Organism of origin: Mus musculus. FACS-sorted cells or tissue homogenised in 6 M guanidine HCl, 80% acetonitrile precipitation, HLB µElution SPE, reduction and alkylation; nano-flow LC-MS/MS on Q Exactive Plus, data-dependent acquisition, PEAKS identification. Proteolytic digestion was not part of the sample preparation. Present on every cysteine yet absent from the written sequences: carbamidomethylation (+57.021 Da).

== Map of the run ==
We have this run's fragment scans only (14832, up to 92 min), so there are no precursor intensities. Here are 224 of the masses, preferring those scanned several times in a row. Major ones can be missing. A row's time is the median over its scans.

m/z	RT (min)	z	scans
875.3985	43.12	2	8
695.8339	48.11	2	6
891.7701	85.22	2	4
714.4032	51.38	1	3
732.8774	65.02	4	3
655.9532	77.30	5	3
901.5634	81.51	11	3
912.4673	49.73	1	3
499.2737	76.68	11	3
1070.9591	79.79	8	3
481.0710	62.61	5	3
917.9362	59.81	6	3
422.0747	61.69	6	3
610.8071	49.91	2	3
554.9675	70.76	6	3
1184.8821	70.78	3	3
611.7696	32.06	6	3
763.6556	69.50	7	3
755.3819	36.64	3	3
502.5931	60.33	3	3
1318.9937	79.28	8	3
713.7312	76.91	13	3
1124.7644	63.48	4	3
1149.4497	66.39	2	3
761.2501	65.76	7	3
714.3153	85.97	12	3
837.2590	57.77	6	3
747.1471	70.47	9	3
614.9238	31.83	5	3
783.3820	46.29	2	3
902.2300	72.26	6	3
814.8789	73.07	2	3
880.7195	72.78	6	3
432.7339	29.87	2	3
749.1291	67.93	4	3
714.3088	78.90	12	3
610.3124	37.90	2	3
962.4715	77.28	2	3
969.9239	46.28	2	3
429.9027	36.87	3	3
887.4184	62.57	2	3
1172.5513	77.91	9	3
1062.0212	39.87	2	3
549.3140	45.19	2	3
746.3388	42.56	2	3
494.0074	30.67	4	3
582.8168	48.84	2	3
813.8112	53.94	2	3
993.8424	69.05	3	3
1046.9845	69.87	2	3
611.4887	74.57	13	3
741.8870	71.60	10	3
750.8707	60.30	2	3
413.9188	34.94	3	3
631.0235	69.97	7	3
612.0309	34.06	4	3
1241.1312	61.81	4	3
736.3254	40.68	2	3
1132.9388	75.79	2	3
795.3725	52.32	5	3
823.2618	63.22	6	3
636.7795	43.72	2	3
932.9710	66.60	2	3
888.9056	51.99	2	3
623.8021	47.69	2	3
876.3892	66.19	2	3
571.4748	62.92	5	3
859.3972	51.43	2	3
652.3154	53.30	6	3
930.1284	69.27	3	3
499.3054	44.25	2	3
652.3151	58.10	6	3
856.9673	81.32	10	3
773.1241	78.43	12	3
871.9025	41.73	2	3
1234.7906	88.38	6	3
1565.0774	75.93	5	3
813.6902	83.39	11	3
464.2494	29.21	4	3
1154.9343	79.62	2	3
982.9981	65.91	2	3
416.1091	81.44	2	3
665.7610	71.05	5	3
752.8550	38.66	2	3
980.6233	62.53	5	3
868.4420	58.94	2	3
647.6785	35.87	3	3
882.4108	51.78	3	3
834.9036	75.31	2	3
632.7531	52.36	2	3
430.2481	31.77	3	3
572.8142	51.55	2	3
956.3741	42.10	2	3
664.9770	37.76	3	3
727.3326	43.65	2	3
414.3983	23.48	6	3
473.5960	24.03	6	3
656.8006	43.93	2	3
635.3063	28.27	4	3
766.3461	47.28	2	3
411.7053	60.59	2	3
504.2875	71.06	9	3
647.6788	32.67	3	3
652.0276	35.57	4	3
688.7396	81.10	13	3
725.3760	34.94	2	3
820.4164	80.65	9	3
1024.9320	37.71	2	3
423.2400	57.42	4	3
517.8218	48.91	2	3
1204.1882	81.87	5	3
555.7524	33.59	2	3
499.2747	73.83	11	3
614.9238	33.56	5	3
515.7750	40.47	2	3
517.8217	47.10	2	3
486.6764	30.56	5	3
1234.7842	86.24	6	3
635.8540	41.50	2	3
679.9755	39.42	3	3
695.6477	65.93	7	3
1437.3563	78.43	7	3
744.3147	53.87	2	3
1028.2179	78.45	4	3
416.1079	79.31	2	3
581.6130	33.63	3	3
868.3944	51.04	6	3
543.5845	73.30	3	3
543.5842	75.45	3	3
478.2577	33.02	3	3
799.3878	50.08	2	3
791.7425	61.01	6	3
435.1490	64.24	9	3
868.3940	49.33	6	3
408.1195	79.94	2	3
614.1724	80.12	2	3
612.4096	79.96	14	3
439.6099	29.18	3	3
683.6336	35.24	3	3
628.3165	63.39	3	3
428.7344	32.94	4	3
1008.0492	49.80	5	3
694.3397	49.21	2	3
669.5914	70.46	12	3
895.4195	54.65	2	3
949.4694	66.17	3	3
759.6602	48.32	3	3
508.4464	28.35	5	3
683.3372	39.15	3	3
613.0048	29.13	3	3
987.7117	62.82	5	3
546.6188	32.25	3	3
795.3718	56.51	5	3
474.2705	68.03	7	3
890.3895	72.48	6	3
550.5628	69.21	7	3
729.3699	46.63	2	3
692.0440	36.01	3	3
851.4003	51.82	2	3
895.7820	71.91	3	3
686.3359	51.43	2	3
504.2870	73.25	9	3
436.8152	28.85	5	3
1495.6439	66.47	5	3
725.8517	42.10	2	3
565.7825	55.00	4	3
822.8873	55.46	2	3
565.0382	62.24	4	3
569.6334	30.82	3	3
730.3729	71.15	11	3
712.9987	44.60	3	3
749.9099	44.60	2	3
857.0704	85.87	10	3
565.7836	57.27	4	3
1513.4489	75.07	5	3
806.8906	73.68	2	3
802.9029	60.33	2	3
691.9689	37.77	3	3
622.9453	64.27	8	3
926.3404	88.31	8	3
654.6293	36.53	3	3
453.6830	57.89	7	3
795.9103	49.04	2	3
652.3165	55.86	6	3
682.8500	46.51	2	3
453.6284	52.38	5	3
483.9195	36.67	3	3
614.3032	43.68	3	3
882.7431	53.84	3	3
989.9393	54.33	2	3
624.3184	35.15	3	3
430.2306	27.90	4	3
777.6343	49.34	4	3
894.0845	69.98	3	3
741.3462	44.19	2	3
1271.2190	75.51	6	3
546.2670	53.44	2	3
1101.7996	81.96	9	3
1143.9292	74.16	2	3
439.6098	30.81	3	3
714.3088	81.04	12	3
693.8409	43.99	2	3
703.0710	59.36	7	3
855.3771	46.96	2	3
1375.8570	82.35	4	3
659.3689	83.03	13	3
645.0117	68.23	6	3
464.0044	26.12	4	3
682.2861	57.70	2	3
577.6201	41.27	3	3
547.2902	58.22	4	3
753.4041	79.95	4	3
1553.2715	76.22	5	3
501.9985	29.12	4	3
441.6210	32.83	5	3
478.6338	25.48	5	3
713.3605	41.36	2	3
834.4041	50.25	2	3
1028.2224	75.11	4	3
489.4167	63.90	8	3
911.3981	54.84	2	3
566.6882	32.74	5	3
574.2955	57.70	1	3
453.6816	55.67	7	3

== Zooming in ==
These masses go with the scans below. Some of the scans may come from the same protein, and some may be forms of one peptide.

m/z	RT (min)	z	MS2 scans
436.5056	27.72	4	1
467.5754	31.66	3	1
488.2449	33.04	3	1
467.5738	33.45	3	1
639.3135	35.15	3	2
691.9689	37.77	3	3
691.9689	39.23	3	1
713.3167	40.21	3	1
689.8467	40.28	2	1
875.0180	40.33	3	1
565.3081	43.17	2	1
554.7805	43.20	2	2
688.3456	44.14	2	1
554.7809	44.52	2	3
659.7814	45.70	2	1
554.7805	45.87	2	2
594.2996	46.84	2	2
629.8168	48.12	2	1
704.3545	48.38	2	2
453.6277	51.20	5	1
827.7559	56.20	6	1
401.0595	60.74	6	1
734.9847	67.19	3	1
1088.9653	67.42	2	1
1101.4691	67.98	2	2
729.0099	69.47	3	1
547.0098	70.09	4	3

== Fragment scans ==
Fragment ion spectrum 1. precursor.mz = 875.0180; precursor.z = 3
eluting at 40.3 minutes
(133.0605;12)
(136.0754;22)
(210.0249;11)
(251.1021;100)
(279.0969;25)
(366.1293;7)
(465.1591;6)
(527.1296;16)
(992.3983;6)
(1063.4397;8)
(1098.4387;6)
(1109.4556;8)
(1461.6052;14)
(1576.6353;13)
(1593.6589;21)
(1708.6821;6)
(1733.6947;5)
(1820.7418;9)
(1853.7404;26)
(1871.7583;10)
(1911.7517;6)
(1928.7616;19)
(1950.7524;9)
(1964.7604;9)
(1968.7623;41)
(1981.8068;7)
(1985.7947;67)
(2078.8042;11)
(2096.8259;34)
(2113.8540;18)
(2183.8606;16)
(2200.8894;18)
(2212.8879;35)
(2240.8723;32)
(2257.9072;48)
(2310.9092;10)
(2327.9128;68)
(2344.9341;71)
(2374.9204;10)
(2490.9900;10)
Labelled peaks:
- y1 +N, 133.0605
- y13, 1593.6589
- y14 +D, 1708.6821
- y15 +Y, 1871.7583
- y16 +G, 1928.7616
- y17 +G, 1985.7947
- y18 +Q, 2113.8540
- y19 +S, 2200.8894
- y20 +G, 2257.9072
- y21 +S, 2344.9341
- b2 +DY, 279.0969
- b3 +S, 366.1293
- b20, 2212.8879
- b22 +YD, 2490.9900
- y13-NH3, 1576.6353
- y15-H2O, 1853.7404
- y16-NH3, 1911.7517
- y17-NH3, 1968.7623
- y18-NH3, 2096.8259
- y19-NH3, 2183.8606
- y20-NH3, 2240.8723
- y21-NH3, 2327.9128
- b20-NH3++, 1098.4387
- a2, 251.1021
- imm(Y), 136.0754
Sequences that fit:
  DYSGSQGGYDRYSGGNYRDNYDN 99%

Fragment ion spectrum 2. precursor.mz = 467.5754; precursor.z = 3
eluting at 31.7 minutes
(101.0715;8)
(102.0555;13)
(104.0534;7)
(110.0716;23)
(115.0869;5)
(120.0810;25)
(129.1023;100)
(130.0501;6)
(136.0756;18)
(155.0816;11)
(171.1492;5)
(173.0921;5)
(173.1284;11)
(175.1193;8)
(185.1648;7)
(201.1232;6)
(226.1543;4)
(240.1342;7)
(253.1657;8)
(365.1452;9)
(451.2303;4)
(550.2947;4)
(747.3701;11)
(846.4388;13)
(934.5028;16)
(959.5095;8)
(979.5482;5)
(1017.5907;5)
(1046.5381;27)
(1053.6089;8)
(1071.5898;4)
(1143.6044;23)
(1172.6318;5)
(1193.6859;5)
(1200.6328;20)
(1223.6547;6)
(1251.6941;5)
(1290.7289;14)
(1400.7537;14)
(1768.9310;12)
Labelled peaks:
- y5, 747.3701
- y6 +V, 846.4388
- y7 +I, 959.5095
- y8 +S, 1046.5381
- y9 +P, 1143.6044
- y10 +G, 1200.6328
- a1, 102.0555
- a2, 173.0921
- imm(H), 110.0716
- imm(F), 120.0810
Sequences that fit:
  EAGPSIVHRKCF 99%

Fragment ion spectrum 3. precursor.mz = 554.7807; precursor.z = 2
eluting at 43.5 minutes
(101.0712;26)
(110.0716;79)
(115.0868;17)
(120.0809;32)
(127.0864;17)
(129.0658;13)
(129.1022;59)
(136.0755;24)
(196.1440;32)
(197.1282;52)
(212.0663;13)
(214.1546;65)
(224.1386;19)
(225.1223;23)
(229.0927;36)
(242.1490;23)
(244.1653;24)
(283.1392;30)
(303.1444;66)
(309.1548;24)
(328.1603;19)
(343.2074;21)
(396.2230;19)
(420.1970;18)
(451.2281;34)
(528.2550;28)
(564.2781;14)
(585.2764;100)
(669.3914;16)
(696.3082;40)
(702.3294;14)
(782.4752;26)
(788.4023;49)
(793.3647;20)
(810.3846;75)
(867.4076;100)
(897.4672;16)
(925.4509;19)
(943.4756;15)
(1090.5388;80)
Labelled peaks:
- y2 +HF, 303.1444
- y4 +PQ, 528.2550
- y5 +G, 585.2764
- y7 +PQ, 810.3846
- y8 +G, 867.4076
- b2 +QL, 242.1490
- b4 +GP, 396.2230
- b9, 943.4756
- y6-NH3, 696.3082
- y7-NH3, 793.3647
- b2-H2O, 224.1386
- b2-NH3, 225.1223
- b6-NH3, 564.2781
- b8-H2O, 788.4023
- a1, 101.0712
- a2, 214.1546
- GPQ internal, 283.1392
- GPQH internal, 420.1970
- imm(H), 110.0716
- imm(F), 120.0809
Sequences that fit:
  QLGPQGPQHF 99%

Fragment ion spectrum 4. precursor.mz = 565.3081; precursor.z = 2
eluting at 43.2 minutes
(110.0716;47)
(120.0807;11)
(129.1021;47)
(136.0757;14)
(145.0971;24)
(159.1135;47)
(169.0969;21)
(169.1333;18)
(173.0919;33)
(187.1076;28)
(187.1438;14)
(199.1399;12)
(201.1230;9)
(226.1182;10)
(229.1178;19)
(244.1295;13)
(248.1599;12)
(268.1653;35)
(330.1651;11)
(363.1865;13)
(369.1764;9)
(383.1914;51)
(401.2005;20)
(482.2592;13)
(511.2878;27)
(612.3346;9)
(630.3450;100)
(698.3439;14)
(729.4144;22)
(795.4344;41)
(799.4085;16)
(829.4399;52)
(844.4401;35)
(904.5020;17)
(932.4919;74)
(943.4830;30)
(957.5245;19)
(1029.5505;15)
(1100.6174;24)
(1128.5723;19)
Labelled peaks:
- y2 +KT, 248.1599
- y3 +D, 363.1865
- y6 +PAV, 630.3450
- y7 +V, 729.4144
- y8 +D, 844.4401
- y9 +I, 957.5245
- b2 +AT, 173.0919
- b4 +ID, 401.2005
- y6-H2O, 612.3346
- b3-H2O, 268.1653
- b4-H2O, 383.1914
- b5-H2O, 482.2592
- a2, 145.0971
- TID internal, 330.1651
- PAVDK internal, 511.2878
Sequences that fit:
  ATIDVPAVDKT 99%

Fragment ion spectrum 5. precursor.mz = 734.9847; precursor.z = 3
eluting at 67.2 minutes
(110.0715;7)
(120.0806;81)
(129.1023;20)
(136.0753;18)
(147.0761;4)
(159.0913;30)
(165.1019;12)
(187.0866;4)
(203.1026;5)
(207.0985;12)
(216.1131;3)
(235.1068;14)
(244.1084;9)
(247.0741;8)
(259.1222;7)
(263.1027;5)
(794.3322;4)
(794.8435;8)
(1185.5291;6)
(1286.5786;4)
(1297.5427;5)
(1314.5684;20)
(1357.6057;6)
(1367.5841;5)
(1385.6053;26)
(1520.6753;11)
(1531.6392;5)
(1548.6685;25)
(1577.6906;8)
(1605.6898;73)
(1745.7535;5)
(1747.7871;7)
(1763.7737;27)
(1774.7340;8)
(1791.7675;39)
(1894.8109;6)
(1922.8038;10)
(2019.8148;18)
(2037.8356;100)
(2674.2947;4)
Labelled peaks:
- b9, 1185.5291
- b10 +E, 1314.5684
- b11 +A, 1385.6053
- b12 +Y, 1548.6685
- b13 +G, 1605.6898
- b14 +W, 1791.7675
- b15 +M, 1922.8038
- b16 +D, 2037.8356
- y2-H2O, 263.1027
- b10-NH3, 1297.5427
- b11-H2O, 1367.5841
- b12-NH3, 1531.6392
- b14-NH3, 1774.7340
- b16-H2O, 2019.8148
- a10, 1286.5786
- a11, 1357.6057
- a12, 1520.6753
- a13, 1577.6906
- a14, 1763.7737
- a15, 1894.8109
- GW-CO internal, 216.1131
- AY internal, 235.1068
- GW internal, 244.1084
- MD internal, 247.0741
- imm(F), 120.0806
- imm(Y), 136.0753
- imm(W), 159.0913
Sequences that fit:
  QRPRMEEEEEAYGWMDF 90%

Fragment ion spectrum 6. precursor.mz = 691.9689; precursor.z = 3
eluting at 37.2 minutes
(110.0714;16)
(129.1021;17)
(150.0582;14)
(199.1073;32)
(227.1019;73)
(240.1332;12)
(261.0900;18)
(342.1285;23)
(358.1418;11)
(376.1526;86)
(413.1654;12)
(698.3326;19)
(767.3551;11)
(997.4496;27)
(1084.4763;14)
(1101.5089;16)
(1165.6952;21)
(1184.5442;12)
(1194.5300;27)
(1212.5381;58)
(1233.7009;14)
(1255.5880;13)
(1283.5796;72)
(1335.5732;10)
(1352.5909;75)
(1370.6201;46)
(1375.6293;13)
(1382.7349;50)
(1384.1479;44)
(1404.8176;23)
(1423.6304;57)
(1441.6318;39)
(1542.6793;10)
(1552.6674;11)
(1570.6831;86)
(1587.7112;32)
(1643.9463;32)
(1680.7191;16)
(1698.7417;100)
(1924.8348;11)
Labelled peaks:
- y1 +M, 150.0582
- y3 +PE, 376.1526
- b5, 698.3326
- b8 +SPD, 997.4496
- b9 +S, 1084.4763
- b10 +Q, 1212.5381
- b11 +A, 1283.5796
- b12 +S, 1370.6201
- b13 +A, 1441.6318
- b14 +E, 1570.6831
- b15 +Q, 1698.7417
- b17 +PE, 1924.8348
- y2-H2O, 261.0900
- y3-H2O, 358.1418
- b6-H2O, 767.3551
- b10-H2O, 1194.5300
- b12-H2O, 1352.5909
- b13-H2O, 1423.6304
- b14-H2O, 1552.6674
- b15-H2O, 1680.7191
- a10, 1184.5442
- a14, 1542.6793
- PE-CO internal, 199.1073
- PE internal, 227.1019
- imm(H), 110.0714
Sequences that fit:
  HQRFESPDSQASAEQPEM 99%

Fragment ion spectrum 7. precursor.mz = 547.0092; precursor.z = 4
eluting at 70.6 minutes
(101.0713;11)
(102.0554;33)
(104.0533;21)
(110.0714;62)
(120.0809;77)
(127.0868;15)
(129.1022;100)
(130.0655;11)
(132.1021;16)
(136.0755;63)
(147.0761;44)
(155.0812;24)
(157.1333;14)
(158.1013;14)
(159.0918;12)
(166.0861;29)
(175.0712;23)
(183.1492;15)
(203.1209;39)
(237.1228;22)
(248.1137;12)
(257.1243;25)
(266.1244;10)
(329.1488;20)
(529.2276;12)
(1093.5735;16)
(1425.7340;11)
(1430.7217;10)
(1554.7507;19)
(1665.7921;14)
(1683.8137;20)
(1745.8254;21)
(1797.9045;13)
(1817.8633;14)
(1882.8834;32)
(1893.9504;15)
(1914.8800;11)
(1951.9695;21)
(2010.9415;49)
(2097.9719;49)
Labelled peaks:
- y1 +F, 166.0861
- y2 +Y, 329.1488
- y12, 1430.7217
- y15 +GEE, 1745.8254
- y16 +H, 1882.8834
- y18 +GA, 2010.9415
- y19 +S, 2097.9719
- b2 +SS, 175.0712
- a2, 147.0761
- GAH internal, 266.1244
- imm(E), 102.0554
- imm(M), 104.0533
- imm(H), 110.0714
- imm(F), 120.0809
- imm(Y), 136.0755
- imm(W), 159.0918
Sequences that fit:
  SSGAHGEEGSARMWKALTYF 90%

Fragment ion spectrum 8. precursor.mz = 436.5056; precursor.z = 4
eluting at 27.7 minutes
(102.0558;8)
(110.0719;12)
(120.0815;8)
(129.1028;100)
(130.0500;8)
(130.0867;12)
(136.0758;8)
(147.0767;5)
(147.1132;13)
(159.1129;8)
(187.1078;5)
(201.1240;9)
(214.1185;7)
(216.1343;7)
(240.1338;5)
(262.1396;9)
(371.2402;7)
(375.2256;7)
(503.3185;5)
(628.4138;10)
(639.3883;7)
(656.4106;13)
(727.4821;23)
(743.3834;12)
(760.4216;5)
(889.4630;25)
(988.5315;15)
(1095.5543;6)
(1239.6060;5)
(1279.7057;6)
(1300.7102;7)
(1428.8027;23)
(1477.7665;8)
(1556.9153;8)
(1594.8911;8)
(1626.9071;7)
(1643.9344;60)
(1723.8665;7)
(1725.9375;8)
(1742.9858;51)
Labelled peaks:
- y1 +K, 147.1132
- y2 +D, 262.1396
- y3 +I, 375.2256
- y4 +K, 503.3185
- y6 +QE, 760.4216
- y7 +E, 889.4630
- y8 +V, 988.5315
- y11 +VNV, 1300.7102
- y12 +K, 1428.8027
- y13 +K, 1556.9153
- y14 +S, 1643.9344
- b2 +VS, 187.1078
- b6, 656.4106
- y1-H2O, 129.1028
- y1-NH3, 130.0867
- y14-NH3, 1626.9071
- b6-NH3, 639.3883
- a2, 159.1129
- a6, 628.4138
- VN internal, 214.1185
- SK internal, 216.1343
- imm(E), 102.0558
Sequences that fit:
  VSKKVNVVEQEKIDK 99%

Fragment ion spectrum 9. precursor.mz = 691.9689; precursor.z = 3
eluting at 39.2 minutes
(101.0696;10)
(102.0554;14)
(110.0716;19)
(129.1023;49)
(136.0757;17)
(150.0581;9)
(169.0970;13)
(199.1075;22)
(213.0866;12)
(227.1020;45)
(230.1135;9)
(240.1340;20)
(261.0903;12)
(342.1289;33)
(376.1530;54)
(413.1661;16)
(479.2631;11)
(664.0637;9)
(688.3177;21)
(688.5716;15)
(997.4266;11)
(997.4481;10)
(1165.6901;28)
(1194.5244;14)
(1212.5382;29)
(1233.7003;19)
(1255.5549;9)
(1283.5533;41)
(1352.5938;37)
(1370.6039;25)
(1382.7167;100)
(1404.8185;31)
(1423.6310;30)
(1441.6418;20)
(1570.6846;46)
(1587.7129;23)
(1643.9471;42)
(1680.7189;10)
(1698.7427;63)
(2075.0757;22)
The same precursor as scan 6, but 2 min later. The peaks in common include that scan's b8, b10, b12, b13, b14, b15, y1 and y3.
Labelled peaks:
- y1 +M, 150.0581
- y3 +PE, 376.1530
- b8, 997.4481
- b10 +SQ, 1212.5382
- b12 +AS, 1370.6039
- b13 +A, 1441.6418
- b14 +E, 1570.6846
- b15 +Q, 1698.7427
- y2-H2O, 261.0903
- b10-H2O, 1194.5244
- b12-H2O, 1352.5938
- b13-H2O, 1423.6310
- b15-H2O, 1680.7189
- PE-CO internal, 199.1075
- PD internal, 213.0866
- PE internal, 227.1020
- ASA internal, 230.1135
- imm(Q), 101.0696
- imm(E), 102.0554
- imm(H), 110.0716
Sequences that fit:
  HQRFESPDSQASAEQPEM 90%

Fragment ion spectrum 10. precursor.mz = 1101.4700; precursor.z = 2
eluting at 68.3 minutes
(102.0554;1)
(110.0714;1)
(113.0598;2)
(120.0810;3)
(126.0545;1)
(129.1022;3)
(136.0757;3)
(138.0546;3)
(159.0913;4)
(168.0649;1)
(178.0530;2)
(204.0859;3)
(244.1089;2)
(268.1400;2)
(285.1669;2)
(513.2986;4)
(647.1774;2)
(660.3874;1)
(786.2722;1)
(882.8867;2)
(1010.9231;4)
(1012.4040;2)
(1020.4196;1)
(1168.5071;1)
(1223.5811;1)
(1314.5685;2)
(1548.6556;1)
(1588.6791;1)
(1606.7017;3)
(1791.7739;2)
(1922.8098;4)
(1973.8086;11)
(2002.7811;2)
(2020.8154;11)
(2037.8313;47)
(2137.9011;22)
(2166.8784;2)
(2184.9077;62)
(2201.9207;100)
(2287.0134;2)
Compared with scan 5, the neutral mass is about 1.01 Da lighter. Recurring here: scan 5's b10, b12, b14, b15 and b16.
Labelled peaks:
- b2 +QR, 285.1669
- b10, 1314.5685
- b12 +AY, 1548.6556
- b14 +GW, 1791.7739
- b15 +M, 1922.8098
- b16 +D, 2037.8313
- b2-NH3, 268.1400
- b9-NH3, 1168.5071
- b13-NH3, 1588.6791
- b16-NH3, 2020.8154
- b16-NH3++, 1010.9231
- prec, 2201.9207
- imm(E), 102.0554
- imm(F), 120.0810
- imm(Y), 136.0757
- imm(W), 159.0913
Sequences that fit:
  QRPRMEEEEEAYGWMDF-[-0.9840] 90%

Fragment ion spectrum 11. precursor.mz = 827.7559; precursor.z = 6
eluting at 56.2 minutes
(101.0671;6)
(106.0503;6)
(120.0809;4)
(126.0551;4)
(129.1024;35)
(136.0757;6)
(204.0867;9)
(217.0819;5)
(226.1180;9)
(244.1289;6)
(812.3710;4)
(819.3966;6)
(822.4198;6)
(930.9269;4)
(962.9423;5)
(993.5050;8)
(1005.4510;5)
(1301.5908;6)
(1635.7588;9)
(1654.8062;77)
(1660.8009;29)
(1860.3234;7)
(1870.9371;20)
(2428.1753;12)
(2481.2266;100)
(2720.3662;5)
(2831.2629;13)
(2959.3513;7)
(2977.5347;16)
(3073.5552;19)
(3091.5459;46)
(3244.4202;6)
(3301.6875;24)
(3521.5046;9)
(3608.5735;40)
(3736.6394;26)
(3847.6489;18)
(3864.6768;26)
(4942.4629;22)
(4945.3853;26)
Labelled peaks: no assignments
Sequences that fit: unassigned

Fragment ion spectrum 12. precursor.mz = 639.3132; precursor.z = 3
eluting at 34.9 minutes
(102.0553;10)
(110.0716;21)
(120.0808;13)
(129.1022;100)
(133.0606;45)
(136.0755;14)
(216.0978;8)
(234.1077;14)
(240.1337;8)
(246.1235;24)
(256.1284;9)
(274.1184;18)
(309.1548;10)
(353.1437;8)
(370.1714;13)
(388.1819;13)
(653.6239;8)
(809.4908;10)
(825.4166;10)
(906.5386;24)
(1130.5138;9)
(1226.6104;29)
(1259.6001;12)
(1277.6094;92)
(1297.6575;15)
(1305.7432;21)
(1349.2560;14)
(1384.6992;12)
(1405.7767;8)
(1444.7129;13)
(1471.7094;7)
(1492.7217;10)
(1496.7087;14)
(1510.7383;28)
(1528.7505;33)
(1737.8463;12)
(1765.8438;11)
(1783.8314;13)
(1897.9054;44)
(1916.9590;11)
Labelled peaks:
- y1 +N, 133.0606
- y2 +T, 234.1077
- y4 +PG, 388.1819
- b2 +SW, 274.1184
- b10, 1226.6104
- b11 +A, 1297.6575
- b12 +S, 1384.6992
- b13 +S, 1471.7094
- b14 +G, 1528.7505
- y2-H2O, 216.0978
- y4-H2O, 370.1714
- y15-H2O, 1496.7087
- b14-H2O, 1510.7383
- b17-H2O, 1765.8438
- a2, 246.1235
- PGT internal, 256.1284
Sequences that fit:
  SWKPRSQLQDASSGPGTN 90%

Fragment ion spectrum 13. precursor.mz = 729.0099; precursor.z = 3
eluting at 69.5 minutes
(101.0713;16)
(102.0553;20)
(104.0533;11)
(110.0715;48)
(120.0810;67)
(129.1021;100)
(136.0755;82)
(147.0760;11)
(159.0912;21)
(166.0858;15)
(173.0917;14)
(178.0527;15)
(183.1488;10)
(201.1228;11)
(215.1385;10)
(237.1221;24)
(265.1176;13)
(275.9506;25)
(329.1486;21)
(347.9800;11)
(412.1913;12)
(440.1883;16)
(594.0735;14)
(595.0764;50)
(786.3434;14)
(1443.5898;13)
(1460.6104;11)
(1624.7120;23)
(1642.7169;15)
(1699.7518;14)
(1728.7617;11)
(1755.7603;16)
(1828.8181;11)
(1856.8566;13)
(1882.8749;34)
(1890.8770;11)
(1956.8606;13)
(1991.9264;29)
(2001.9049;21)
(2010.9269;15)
The same neutral mass as scan 7, in a different charge state. The peaks in common include scan 7's y1, y2, y16 and y18.
Labelled peaks:
- y1 +F, 166.0858
- y2 +Y, 329.1486
- y16, 1882.8749
- y18 +GA, 2010.9269
- b5, 440.1883
- b14, 1443.5898
- b15++ +K, 786.3434
- b16 +A, 1642.7169
- b18 +LT, 1856.8566
- y3-H2O, 412.1913
- y15-NH3, 1728.7617
- b16-H2O, 1624.7120
- b19-H2O, 2001.9049
- a2, 147.0760
- LT internal, 215.1385
- TY-CO internal, 237.1221
- TY internal, 265.1176
- imm(E), 102.0553
- imm(M), 104.0533
- imm(H), 110.0715
- imm(F), 120.0810
- imm(Y), 136.0755
- imm(W), 159.0912
Sequences that fit:
  SSGAHGEEGSARMWKALTYF 90%

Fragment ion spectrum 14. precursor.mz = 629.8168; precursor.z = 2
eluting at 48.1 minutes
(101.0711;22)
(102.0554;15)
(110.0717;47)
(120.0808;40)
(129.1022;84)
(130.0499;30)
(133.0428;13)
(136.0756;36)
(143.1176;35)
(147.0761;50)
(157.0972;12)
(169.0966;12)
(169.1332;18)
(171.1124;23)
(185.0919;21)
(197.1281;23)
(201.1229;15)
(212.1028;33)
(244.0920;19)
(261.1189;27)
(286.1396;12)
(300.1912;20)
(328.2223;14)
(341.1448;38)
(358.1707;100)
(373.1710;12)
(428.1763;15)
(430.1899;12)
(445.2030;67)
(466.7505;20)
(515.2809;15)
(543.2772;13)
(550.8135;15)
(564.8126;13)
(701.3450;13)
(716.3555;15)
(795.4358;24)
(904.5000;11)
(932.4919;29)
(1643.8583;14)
Labelled peaks:
- y1 +Q, 147.0761
- y2 +N, 261.1189
- y3 +P, 358.1707
- y4 +S, 445.2030
- y7 +TGI, 716.3555
- b2 +AV, 171.1124
- b3 +D, 286.1396
- b4 +S, 373.1710
- b5 +G, 430.1899
- b6 +I, 543.2772
- b8 +TG, 701.3450
- y1-NH3, 130.0499
- y2-NH3, 244.0920
- y3-NH3, 341.1448
- y4-NH3, 428.1763
- a2, 143.1176
- a6, 515.2809
- SP-CO internal, 157.0972
- SP internal, 185.0919
- IS internal, 201.1229
- PN internal, 212.1028
- imm(Q), 101.0711
Sequences that fit:
  AVDSGITGISPNQ 99%

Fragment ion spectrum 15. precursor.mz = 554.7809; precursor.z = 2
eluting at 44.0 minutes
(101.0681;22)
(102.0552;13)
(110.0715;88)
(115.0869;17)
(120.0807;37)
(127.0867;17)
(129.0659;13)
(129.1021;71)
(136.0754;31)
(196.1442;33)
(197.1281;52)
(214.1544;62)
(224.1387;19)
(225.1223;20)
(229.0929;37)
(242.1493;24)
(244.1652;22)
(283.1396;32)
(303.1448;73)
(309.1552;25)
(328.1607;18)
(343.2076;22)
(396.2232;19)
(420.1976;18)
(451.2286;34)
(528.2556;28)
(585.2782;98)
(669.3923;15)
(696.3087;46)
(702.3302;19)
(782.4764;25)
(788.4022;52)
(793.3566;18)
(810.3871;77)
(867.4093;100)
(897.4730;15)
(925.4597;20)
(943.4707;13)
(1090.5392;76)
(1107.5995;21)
Same precursor as scan 3. Recurring here: that scan's b2, b4, b9, y2, y4, y5, y7 and y8.
Labelled peaks:
- y2 +HF, 303.1448
- y4 +PQ, 528.2556
- y5 +G, 585.2782
- y7 +PQ, 810.3871
- y8 +G, 867.4093
- b2 +QL, 242.1493
- b4 +GP, 396.2232
- b9, 943.4707
- y6-NH3, 696.3087
- y7-NH3, 793.3566
- b2-H2O, 224.1387
- b2-NH3, 225.1223
- b8-H2O, 788.4022
- b9-H2O, 925.4597
- a2, 214.1544
- GPQ internal, 283.1396
- GPQH internal, 420.1976
- imm(H), 110.0715
- imm(F), 120.0807
Sequences that fit:
  QLGPQGPQHF 99%

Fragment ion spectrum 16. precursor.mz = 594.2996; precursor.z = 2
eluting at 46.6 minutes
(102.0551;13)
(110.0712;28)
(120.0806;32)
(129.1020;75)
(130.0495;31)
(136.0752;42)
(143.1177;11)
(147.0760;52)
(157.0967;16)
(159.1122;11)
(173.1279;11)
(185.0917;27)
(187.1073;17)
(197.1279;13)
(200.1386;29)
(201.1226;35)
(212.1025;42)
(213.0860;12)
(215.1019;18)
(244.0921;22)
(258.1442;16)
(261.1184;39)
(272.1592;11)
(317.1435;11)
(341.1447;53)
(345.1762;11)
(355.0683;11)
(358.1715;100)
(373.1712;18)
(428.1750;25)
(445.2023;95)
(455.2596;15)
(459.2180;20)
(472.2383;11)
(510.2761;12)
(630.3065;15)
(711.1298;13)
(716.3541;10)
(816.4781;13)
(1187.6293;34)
Compared with scan 14, the neutral mass is about 71.03 Da lighter. Recurring here: that scan's y1, y2, y3, y4 and y7. Moved by the same mass: that scan's b3 to 215.1019 (b2 here), b6 to 472.2383 (b5 here), b8 to 630.3065 (b7 here).
Labelled peaks:
- y1 +Q, 147.0760
- y2 +N, 261.1184
- y3 +P, 358.1715
- y4 +S, 445.2023
- y7 +TGI, 716.3541
- b2 +VD, 215.1019
- b5 +SGI, 472.2383
- b7 +TG, 630.3065
- y1-NH3, 130.0495
- y2-NH3, 244.0921
- y4-NH3, 428.1750
- b4-H2O, 341.1447
- a2, 187.1073
- SP-CO internal, 157.0967
- IS-CO internal, 173.1279
- SP internal, 185.0917
- IS internal, 201.1226
- PN internal, 212.1025
- SGI internal, 258.1442
- GIT internal, 272.1592
- DSGI internal, 373.1712
Sequences that fit:
  VDSGITGISPNQ 99%

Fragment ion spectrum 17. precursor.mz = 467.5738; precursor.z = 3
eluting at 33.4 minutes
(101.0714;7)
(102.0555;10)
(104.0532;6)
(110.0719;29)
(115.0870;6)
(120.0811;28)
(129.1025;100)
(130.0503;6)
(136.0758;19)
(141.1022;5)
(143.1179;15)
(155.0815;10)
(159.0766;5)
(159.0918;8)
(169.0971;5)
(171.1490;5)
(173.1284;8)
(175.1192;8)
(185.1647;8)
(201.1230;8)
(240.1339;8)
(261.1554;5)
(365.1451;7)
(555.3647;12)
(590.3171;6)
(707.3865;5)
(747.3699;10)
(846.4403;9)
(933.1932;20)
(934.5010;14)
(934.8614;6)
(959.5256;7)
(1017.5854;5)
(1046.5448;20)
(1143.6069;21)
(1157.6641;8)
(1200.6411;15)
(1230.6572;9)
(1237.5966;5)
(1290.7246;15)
The same precursor as scan 2, but 2 min later. Recurring here: that scan's y5, y6, y7, y8, y9 and y10.
Labelled peaks:
- y5, 747.3699
- y6 +V, 846.4403
- y7 +I, 959.5256
- y8 +S, 1046.5448
- y9 +P, 1143.6069
- y10 +G, 1200.6411
- a1, 102.0555
- imm(H), 110.0719
- imm(F), 120.0811
Sequences that fit:
  EAGPSIVHRKCF 99%

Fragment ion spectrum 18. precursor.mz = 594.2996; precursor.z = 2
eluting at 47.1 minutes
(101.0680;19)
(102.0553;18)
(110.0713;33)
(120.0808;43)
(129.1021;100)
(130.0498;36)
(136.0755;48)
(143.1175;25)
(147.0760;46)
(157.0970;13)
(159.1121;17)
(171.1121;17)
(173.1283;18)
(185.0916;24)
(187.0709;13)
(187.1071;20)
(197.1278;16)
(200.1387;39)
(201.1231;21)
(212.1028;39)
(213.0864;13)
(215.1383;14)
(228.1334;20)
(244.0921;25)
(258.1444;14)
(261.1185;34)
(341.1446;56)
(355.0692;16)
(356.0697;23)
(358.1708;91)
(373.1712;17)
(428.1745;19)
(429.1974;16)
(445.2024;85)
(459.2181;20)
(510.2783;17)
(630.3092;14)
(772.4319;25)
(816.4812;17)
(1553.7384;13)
The same precursor as scan 16. The peaks in common include that scan's b7, y1, y2, y3 and y4.
Labelled peaks:
- y1 +Q, 147.0760
- y2 +N, 261.1185
- y3 +P, 358.1708
- y4 +S, 445.2024
- b7, 630.3092
- y1-NH3, 130.0498
- y2-NH3, 244.0921
- y4-NH3, 428.1745
- b4-H2O, 341.1446
- a2, 187.1071
- SGI internal, 258.1444
- DSGI internal, 373.1712
Sequences that fit:
  VDSGITGISPNQ 90%

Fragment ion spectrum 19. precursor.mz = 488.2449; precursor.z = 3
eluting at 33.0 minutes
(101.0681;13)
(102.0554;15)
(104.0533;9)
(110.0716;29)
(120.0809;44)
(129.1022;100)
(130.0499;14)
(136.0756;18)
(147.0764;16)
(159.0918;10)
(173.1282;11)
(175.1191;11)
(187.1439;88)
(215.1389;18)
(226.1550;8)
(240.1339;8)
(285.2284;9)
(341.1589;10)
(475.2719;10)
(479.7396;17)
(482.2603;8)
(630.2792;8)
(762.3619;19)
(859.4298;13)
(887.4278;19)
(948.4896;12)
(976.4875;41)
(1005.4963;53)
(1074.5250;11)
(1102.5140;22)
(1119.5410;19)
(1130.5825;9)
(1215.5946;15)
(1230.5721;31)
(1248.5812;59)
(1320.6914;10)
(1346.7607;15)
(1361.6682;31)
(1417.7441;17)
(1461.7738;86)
Labelled peaks:
- y1 +Q, 147.0764
- y8, 1005.4963
- y9 +N, 1119.5410
- y10 +E, 1248.5812
- y11 +L, 1361.6682
- b2 +TL, 215.1389
- b8, 976.4875
- b10 +PG, 1130.5825
- y1-NH3, 130.0499
- y9-NH3, 1102.5140
- y10-H2O, 1230.5721
- b8-H2O++, 479.7396
- a2, 187.1439
- PGW internal, 341.1589
- imm(E), 102.0554
- imm(H), 110.0716
- imm(W), 159.0918
Sequences that fit:
  TLENPQRHPGWQ 99%

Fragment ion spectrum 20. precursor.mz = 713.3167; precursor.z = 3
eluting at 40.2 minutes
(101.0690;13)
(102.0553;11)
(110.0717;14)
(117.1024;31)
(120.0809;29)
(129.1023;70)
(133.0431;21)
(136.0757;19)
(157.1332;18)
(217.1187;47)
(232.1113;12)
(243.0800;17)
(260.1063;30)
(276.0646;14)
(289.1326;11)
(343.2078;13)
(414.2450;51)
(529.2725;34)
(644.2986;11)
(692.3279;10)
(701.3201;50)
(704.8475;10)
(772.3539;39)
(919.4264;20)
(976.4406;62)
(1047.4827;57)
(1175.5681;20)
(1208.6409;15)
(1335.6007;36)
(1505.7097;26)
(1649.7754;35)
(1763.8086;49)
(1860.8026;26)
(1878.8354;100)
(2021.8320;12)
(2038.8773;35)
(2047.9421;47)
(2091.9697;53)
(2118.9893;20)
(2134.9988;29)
Labelled peaks:
- y3 +PRA, 343.2078
- y4 +A, 414.2450
- y5 +D, 529.2725
- y6 +D, 644.2986
- y7 +G, 701.3201
- y8 +A, 772.3539
- y9 +F, 919.4264
- y10 +G, 976.4406
- y11 +A, 1047.4827
- y12 +K, 1175.5681
- y13 +C, 1335.6007
- y15 +GL, 1505.7097
- y17 +GS, 1649.7754
- y18 +N, 1763.8086
- y19 +D, 1878.8354
- y20 +C, 2038.8773
- b2 +VC, 260.1063
- y19-H2O, 1860.8026
- y20-NH3, 2021.8320
- a2, 232.1113
- CD internal, 276.0646
- CK internal, 289.1326
- imm(F), 120.0809
- imm(C(cam)), 133.0431
Sequences that fit:
  VCDNGSGLCKAGFAGDDAPRA 99%

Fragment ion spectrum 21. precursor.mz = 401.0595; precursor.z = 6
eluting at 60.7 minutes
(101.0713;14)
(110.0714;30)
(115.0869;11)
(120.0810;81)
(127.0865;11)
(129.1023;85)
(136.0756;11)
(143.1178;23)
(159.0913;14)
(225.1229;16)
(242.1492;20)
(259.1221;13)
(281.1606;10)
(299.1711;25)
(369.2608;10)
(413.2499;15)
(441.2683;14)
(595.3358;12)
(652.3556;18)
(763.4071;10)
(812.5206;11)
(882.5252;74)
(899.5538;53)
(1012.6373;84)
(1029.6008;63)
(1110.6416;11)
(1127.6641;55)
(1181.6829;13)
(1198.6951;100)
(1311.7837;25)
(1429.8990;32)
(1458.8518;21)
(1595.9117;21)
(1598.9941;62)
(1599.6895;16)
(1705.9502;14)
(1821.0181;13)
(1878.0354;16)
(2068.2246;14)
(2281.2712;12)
Against scan 15, this peptide measures about 1292.77 Da heavier. The peaks in common include that scan's b2. Shifted by that mass: scan 15's y2 to 1595.9117 (y13 here), y4 to 1821.0181 (y15 here), y5 to 1878.0354 (y16 here).
Labelled peaks:
- y6, 812.5206
- y7 +S, 899.5538
- y8 +L, 1012.6373
- y9 +D, 1127.6641
- y10 +A, 1198.6951
- y11 +I, 1311.7837
- y12 +F, 1458.8518
- y13 +H, 1595.9117
- y15 +PQ, 1821.0181
- y16 +G, 1878.0354
- b2 +QL, 242.1492
- b3 +G, 299.1711
- y7-NH3, 882.5252
- y9-NH3, 1110.6416
- y10-NH3, 1181.6829
- y14-H2O, 1705.9502
- b2-NH3, 225.1229
- b3-H2O, 281.1606
- a1, 101.0713
- imm(H), 110.0714
- imm(F), 120.0810
Sequences that fit:
  QLGPQGPQHFIADLSKKQRPR 99%

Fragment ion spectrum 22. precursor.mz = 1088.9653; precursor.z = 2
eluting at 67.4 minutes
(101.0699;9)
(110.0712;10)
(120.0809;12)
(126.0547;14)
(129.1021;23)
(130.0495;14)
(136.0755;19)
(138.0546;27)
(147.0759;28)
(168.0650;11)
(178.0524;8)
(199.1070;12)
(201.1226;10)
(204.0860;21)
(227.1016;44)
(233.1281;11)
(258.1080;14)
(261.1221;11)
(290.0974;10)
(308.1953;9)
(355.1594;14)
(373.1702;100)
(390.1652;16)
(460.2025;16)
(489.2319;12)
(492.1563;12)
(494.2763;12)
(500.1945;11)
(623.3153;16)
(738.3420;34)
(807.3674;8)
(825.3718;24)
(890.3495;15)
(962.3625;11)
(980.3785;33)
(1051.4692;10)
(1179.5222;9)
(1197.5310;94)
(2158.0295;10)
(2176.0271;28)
Labelled peaks:
- y1 +Q, 147.0759
- y3 +PE, 373.1702
- y4 +S, 460.2025
- y7 +WED, 890.3495
- y10 +PPL, 1197.5310
- b9, 980.3785
- y1-NH3, 130.0495
- y2-H2O, 258.1080
- y3-H2O, 355.1594
- y10-H2O, 1179.5222
- b5-H2O, 500.1945
- b9-H2O, 962.3625
- a2, 201.1226
- PE-CO internal, 199.1070
- PE internal, 227.1016
- PY-CO internal, 233.1281
- PY internal, 261.1221
- SDS internal, 290.0974
- PPL internal, 308.1953
- PPLW internal, 494.2763
- PPLWE internal, 623.3153
- PPLWED internal, 738.3420
- imm(Q), 101.0699
- imm(Y), 136.0755
Sequences that fit:
  EVSDSSDPYPPLWEDSPEQ 90%

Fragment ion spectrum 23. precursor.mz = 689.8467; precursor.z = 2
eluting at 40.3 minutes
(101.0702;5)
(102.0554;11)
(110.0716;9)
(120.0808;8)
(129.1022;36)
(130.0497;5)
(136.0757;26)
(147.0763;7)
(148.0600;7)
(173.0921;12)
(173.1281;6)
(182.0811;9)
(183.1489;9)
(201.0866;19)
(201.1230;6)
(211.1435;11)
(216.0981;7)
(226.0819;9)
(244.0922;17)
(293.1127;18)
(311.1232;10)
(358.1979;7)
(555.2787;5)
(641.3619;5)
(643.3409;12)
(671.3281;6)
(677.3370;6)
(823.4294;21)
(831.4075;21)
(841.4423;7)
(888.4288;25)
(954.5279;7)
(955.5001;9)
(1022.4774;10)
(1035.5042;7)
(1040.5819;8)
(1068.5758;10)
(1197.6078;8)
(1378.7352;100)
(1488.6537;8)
Labelled peaks:
- y1 +Y, 182.0811
- y2 +E, 311.1232
- b2 +AE, 201.0866
- b6, 643.3409
- b8 +PT, 841.4423
- b9 +L, 954.5279
- b10 +N, 1068.5758
- b11 +E, 1197.6078
- y2-H2O, 293.1127
- b8-H2O, 823.4294
- a2, 173.0921
- PTLNE internal, 555.2787
- imm(E), 102.0554
- imm(Y), 136.0757
Sequences that fit:
  AELKSNPTLNEY 99%

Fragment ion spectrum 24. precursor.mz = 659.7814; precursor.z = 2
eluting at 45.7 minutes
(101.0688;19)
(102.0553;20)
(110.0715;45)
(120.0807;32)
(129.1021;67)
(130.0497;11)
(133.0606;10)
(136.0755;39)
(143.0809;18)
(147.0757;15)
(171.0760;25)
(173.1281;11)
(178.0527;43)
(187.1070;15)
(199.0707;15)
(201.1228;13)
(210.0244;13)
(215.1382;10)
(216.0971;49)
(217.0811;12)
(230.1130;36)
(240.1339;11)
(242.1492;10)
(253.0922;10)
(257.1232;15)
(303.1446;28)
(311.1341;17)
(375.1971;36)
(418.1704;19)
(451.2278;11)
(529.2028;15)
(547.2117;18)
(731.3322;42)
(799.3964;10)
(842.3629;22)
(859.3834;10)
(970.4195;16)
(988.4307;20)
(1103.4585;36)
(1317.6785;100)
Labelled peaks:
- y2 +HF, 303.1446
- y3 +D, 418.1704
- y4 +E, 547.2117
- y6 +AL, 731.3322
- y7 +Q, 859.3834
- y8 +E, 988.4307
- y9 +D, 1103.4585
- b2 +NT, 216.0971
- y4-H2O, 529.2028
- y7-NH3, 842.3629
- y8-H2O, 970.4195
- b2-NH3, 199.0707
- imm(Q), 101.0688
- imm(E), 102.0553
- imm(H), 110.0715
- imm(F), 120.0807
Sequences that fit:
  NTDEQALEDHF 99%

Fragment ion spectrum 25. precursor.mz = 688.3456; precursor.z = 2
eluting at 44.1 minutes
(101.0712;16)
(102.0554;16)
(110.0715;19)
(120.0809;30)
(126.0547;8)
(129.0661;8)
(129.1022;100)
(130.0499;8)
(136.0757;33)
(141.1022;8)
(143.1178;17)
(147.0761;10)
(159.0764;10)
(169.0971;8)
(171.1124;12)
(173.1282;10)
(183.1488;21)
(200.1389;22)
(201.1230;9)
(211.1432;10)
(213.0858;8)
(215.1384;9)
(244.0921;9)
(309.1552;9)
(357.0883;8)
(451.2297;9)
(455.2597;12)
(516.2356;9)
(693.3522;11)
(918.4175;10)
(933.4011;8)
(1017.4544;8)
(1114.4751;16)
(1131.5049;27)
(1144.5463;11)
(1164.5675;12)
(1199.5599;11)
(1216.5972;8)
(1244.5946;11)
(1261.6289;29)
Labelled peaks:
- b2 +AK, 200.1389
- b9, 1017.4544
- b10 +N, 1131.5049
- b11 +L, 1244.5946
- b10-NH3, 1114.4751
- a11, 1216.5972
- imm(Q), 101.0712
- imm(E), 102.0554
- imm(Y), 136.0757
Sequences that fit:
  AKYGPENEQNLL 90%

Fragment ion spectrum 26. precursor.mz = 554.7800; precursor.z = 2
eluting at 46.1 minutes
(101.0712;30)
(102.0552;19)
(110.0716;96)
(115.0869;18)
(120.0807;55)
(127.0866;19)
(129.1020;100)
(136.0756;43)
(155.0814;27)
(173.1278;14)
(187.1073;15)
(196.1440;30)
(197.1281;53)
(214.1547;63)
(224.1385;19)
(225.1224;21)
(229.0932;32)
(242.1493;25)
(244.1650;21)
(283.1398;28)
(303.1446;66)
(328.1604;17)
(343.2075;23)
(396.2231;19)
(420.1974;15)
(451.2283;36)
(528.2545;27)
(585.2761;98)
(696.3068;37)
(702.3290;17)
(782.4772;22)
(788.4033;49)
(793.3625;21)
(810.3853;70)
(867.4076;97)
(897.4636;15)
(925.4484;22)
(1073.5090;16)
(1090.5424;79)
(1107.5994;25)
The same precursor as scan 3, but 3 min later. Shared peaks include that scan's b2, b4, y2, y4, y5, y7 and y8.
Labelled peaks:
- y2 +HF, 303.1446
- y4 +PQ, 528.2545
- y5 +G, 585.2761
- y7 +PQ, 810.3853
- y8 +G, 867.4076
- b2 +QL, 242.1493
- b4 +GP, 396.2231
- y6-NH3, 696.3068
- y7-NH3, 793.3625
- b2-H2O, 224.1385
- b2-NH3, 225.1224
- b8-H2O, 788.4033
- a1, 101.0712
- a2, 214.1547
- GP-CO internal, 127.0866
- GP internal, 155.0814
- GPQ internal, 283.1398
- GPQH internal, 420.1974
- imm(H), 110.0716
- imm(F), 120.0807
Sequences that fit:
  QLGPQGPQHF 98%

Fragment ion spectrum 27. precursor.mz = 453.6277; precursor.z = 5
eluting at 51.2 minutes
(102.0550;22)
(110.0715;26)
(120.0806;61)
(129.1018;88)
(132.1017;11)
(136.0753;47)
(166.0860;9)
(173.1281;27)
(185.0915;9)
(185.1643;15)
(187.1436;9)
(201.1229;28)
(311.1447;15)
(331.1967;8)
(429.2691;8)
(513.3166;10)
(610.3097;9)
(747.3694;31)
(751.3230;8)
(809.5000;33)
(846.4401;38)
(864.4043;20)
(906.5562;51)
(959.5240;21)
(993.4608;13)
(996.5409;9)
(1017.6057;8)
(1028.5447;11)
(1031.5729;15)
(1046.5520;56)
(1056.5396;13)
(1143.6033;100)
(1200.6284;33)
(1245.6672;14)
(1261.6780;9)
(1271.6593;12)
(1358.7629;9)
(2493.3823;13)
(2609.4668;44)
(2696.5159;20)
Against scan 2, the neutral mass is about 863.40 Da heavier. Recurring here: that scan's y5, y6, y7, y8, y9 and y10.
Labelled peaks:
- y1 +F, 166.0860
- y4 +RKC, 610.3097
- y5 +H, 747.3694
- y6 +V, 846.4401
- y7 +I, 959.5240
- y8 +S, 1046.5520
- y9 +P, 1143.6033
- y10 +G, 1200.6284
- y11 +A, 1271.6593
- b2 +IS, 201.1229
- b7, 864.4043
- b8 +E, 993.4608
- y8-H2O, 1028.5447
- a2, 173.1281
- PS internal, 185.0915
- imm(E), 102.0550
- imm(H), 110.0715
- imm(F), 120.0806
- imm(Y), 136.0753
Sequences that fit:
  ISKQEYDEAGPSIVHRKCF 99%

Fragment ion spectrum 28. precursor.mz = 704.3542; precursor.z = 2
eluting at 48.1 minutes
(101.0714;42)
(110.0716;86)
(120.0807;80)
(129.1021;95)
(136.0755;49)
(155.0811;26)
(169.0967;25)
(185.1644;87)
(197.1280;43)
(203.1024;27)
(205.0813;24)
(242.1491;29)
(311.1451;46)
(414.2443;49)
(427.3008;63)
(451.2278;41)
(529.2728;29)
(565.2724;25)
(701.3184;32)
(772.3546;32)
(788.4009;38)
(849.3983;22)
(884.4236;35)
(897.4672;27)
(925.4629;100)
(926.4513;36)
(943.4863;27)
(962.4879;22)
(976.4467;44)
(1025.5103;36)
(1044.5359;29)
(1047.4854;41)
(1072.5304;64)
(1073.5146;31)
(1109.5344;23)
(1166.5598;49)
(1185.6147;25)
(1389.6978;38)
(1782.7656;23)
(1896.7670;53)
Against scan 15, the neutral mass is about 299.15 Da heavier. The peaks in common include that scan's b2. Moved by the same mass: scan 15's y5 to 884.4236 (y8 here), y7 to 1109.5344 (y10 here), y8 to 1166.5598 (y11 here).
Labelled peaks:
- y2 +AD, 205.0813
- y8, 884.4236
- y10 +PQ, 1109.5344
- y11 +G, 1166.5598
- b2 +QL, 242.1491
- b8-H2O, 788.4009
- b9-H2O, 925.4629
- b9-NH3, 926.4513
- b10-H2O, 1072.5304
- b10-NH3, 1073.5146
- b11-H2O, 1185.6147
- a1, 101.0714
- GP internal, 155.0811
- imm(H), 110.0716
- imm(F), 120.0807
Sequences that fit:
  QLGPQGPQHFIAD 90%

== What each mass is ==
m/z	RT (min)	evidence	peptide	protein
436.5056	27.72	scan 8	VSKKVNVVEQEKIDK	Eno1
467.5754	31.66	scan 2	EAGPSIVHRKCF	Acta2 (or a close relative)
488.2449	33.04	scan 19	TLENPQRHPGWQ	Cel
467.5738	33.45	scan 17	EAGPSIVHRKCF	Acta2 (or a close relative)
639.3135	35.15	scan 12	SWKPRSQLQDASSGPGTN	Gast
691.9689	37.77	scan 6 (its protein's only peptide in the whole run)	HQRFESPDSQASAEQPEM	Vps26a (rests on one peptide)
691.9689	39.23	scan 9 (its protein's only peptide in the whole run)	HQRFESPDSQASAEQPEM	Vps26a (rests on one peptide)
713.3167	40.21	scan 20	VCDNGSGLCKAGFAGDDAPRA	Acta2 (or a close relative)
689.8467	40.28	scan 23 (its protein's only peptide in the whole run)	AELKSNPTLNEY	Apoa1 (rests on one peptide)
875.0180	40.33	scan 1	DYSGSQGGYDRYSGGNYRDNYDN	Rbm3
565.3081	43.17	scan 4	ATIDVPAVDKT	Cel
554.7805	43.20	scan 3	QLGPQGPQHF	Gast
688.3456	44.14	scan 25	AKYGPENEQNLL	Leg1
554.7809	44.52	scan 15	QLGPQGPQHF	Gast
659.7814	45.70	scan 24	NTDEQALEDHF	Rbm3
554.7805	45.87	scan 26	QLGPQGPQHF	Gast
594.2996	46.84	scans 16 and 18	VDSGITGISPNQ	Leg1
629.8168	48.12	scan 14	AVDSGITGISPNQ	Leg1
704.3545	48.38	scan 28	QLGPQGPQHFIAD	Gast
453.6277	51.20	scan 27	ISKQEYDEAGPSIVHRKCF	Acta2 (or a close relative)
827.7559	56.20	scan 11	not assigned	-
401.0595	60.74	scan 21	QLGPQGPQHFIADLSKKQRPR	Gast
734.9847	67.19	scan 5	QRPRMEEEEEAYGWMDF	Gast
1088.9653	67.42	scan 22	EVSDSSDPYPPLWEDSPEQ	Leg1
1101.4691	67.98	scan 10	QRPRMEEEEEAYGWMDF-[-0.9840]	Gast
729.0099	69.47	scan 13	SSGAHGEEGSARMWKALTYF	Cox6a1
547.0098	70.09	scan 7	SSGAHGEEGSARMWKALTYF	Cox6a1

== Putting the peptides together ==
- Scans 1 and 24: 2 peptides of RNA-binding protein 3 (Rbm3, O89086). These scans cover residues 16-26 and 131-153 of its 153 residues.
- Scans 2, 17, 20 and 27: 3 peptides of Actin, aortic smooth muscle (Acta2, P62737). These scans cover residues 11-31 and 359-377 of its 377 residues. Each could also come from a close relative.
- Scans 3, 5, 10, 12, 15, 21, 26 and 28: 5 peptides of Gastrin (Gast, P48757). These scans cover residues 22-39 and 59-92 of its 101 residues.
- Scans 4 and 19: 2 peptides of Bile salt-activated lipase (Cel, Q64285). These scans cover residues 61-72 and 345-355 of its 599 residues.
- Scans 14, 16, 18, 22 and 25: 4 peptides of Protein LEG1 homolog (Leg1, Q8C6C9). These scans cover residues 21-39, 76-87 and 143-155 of its 337 residues.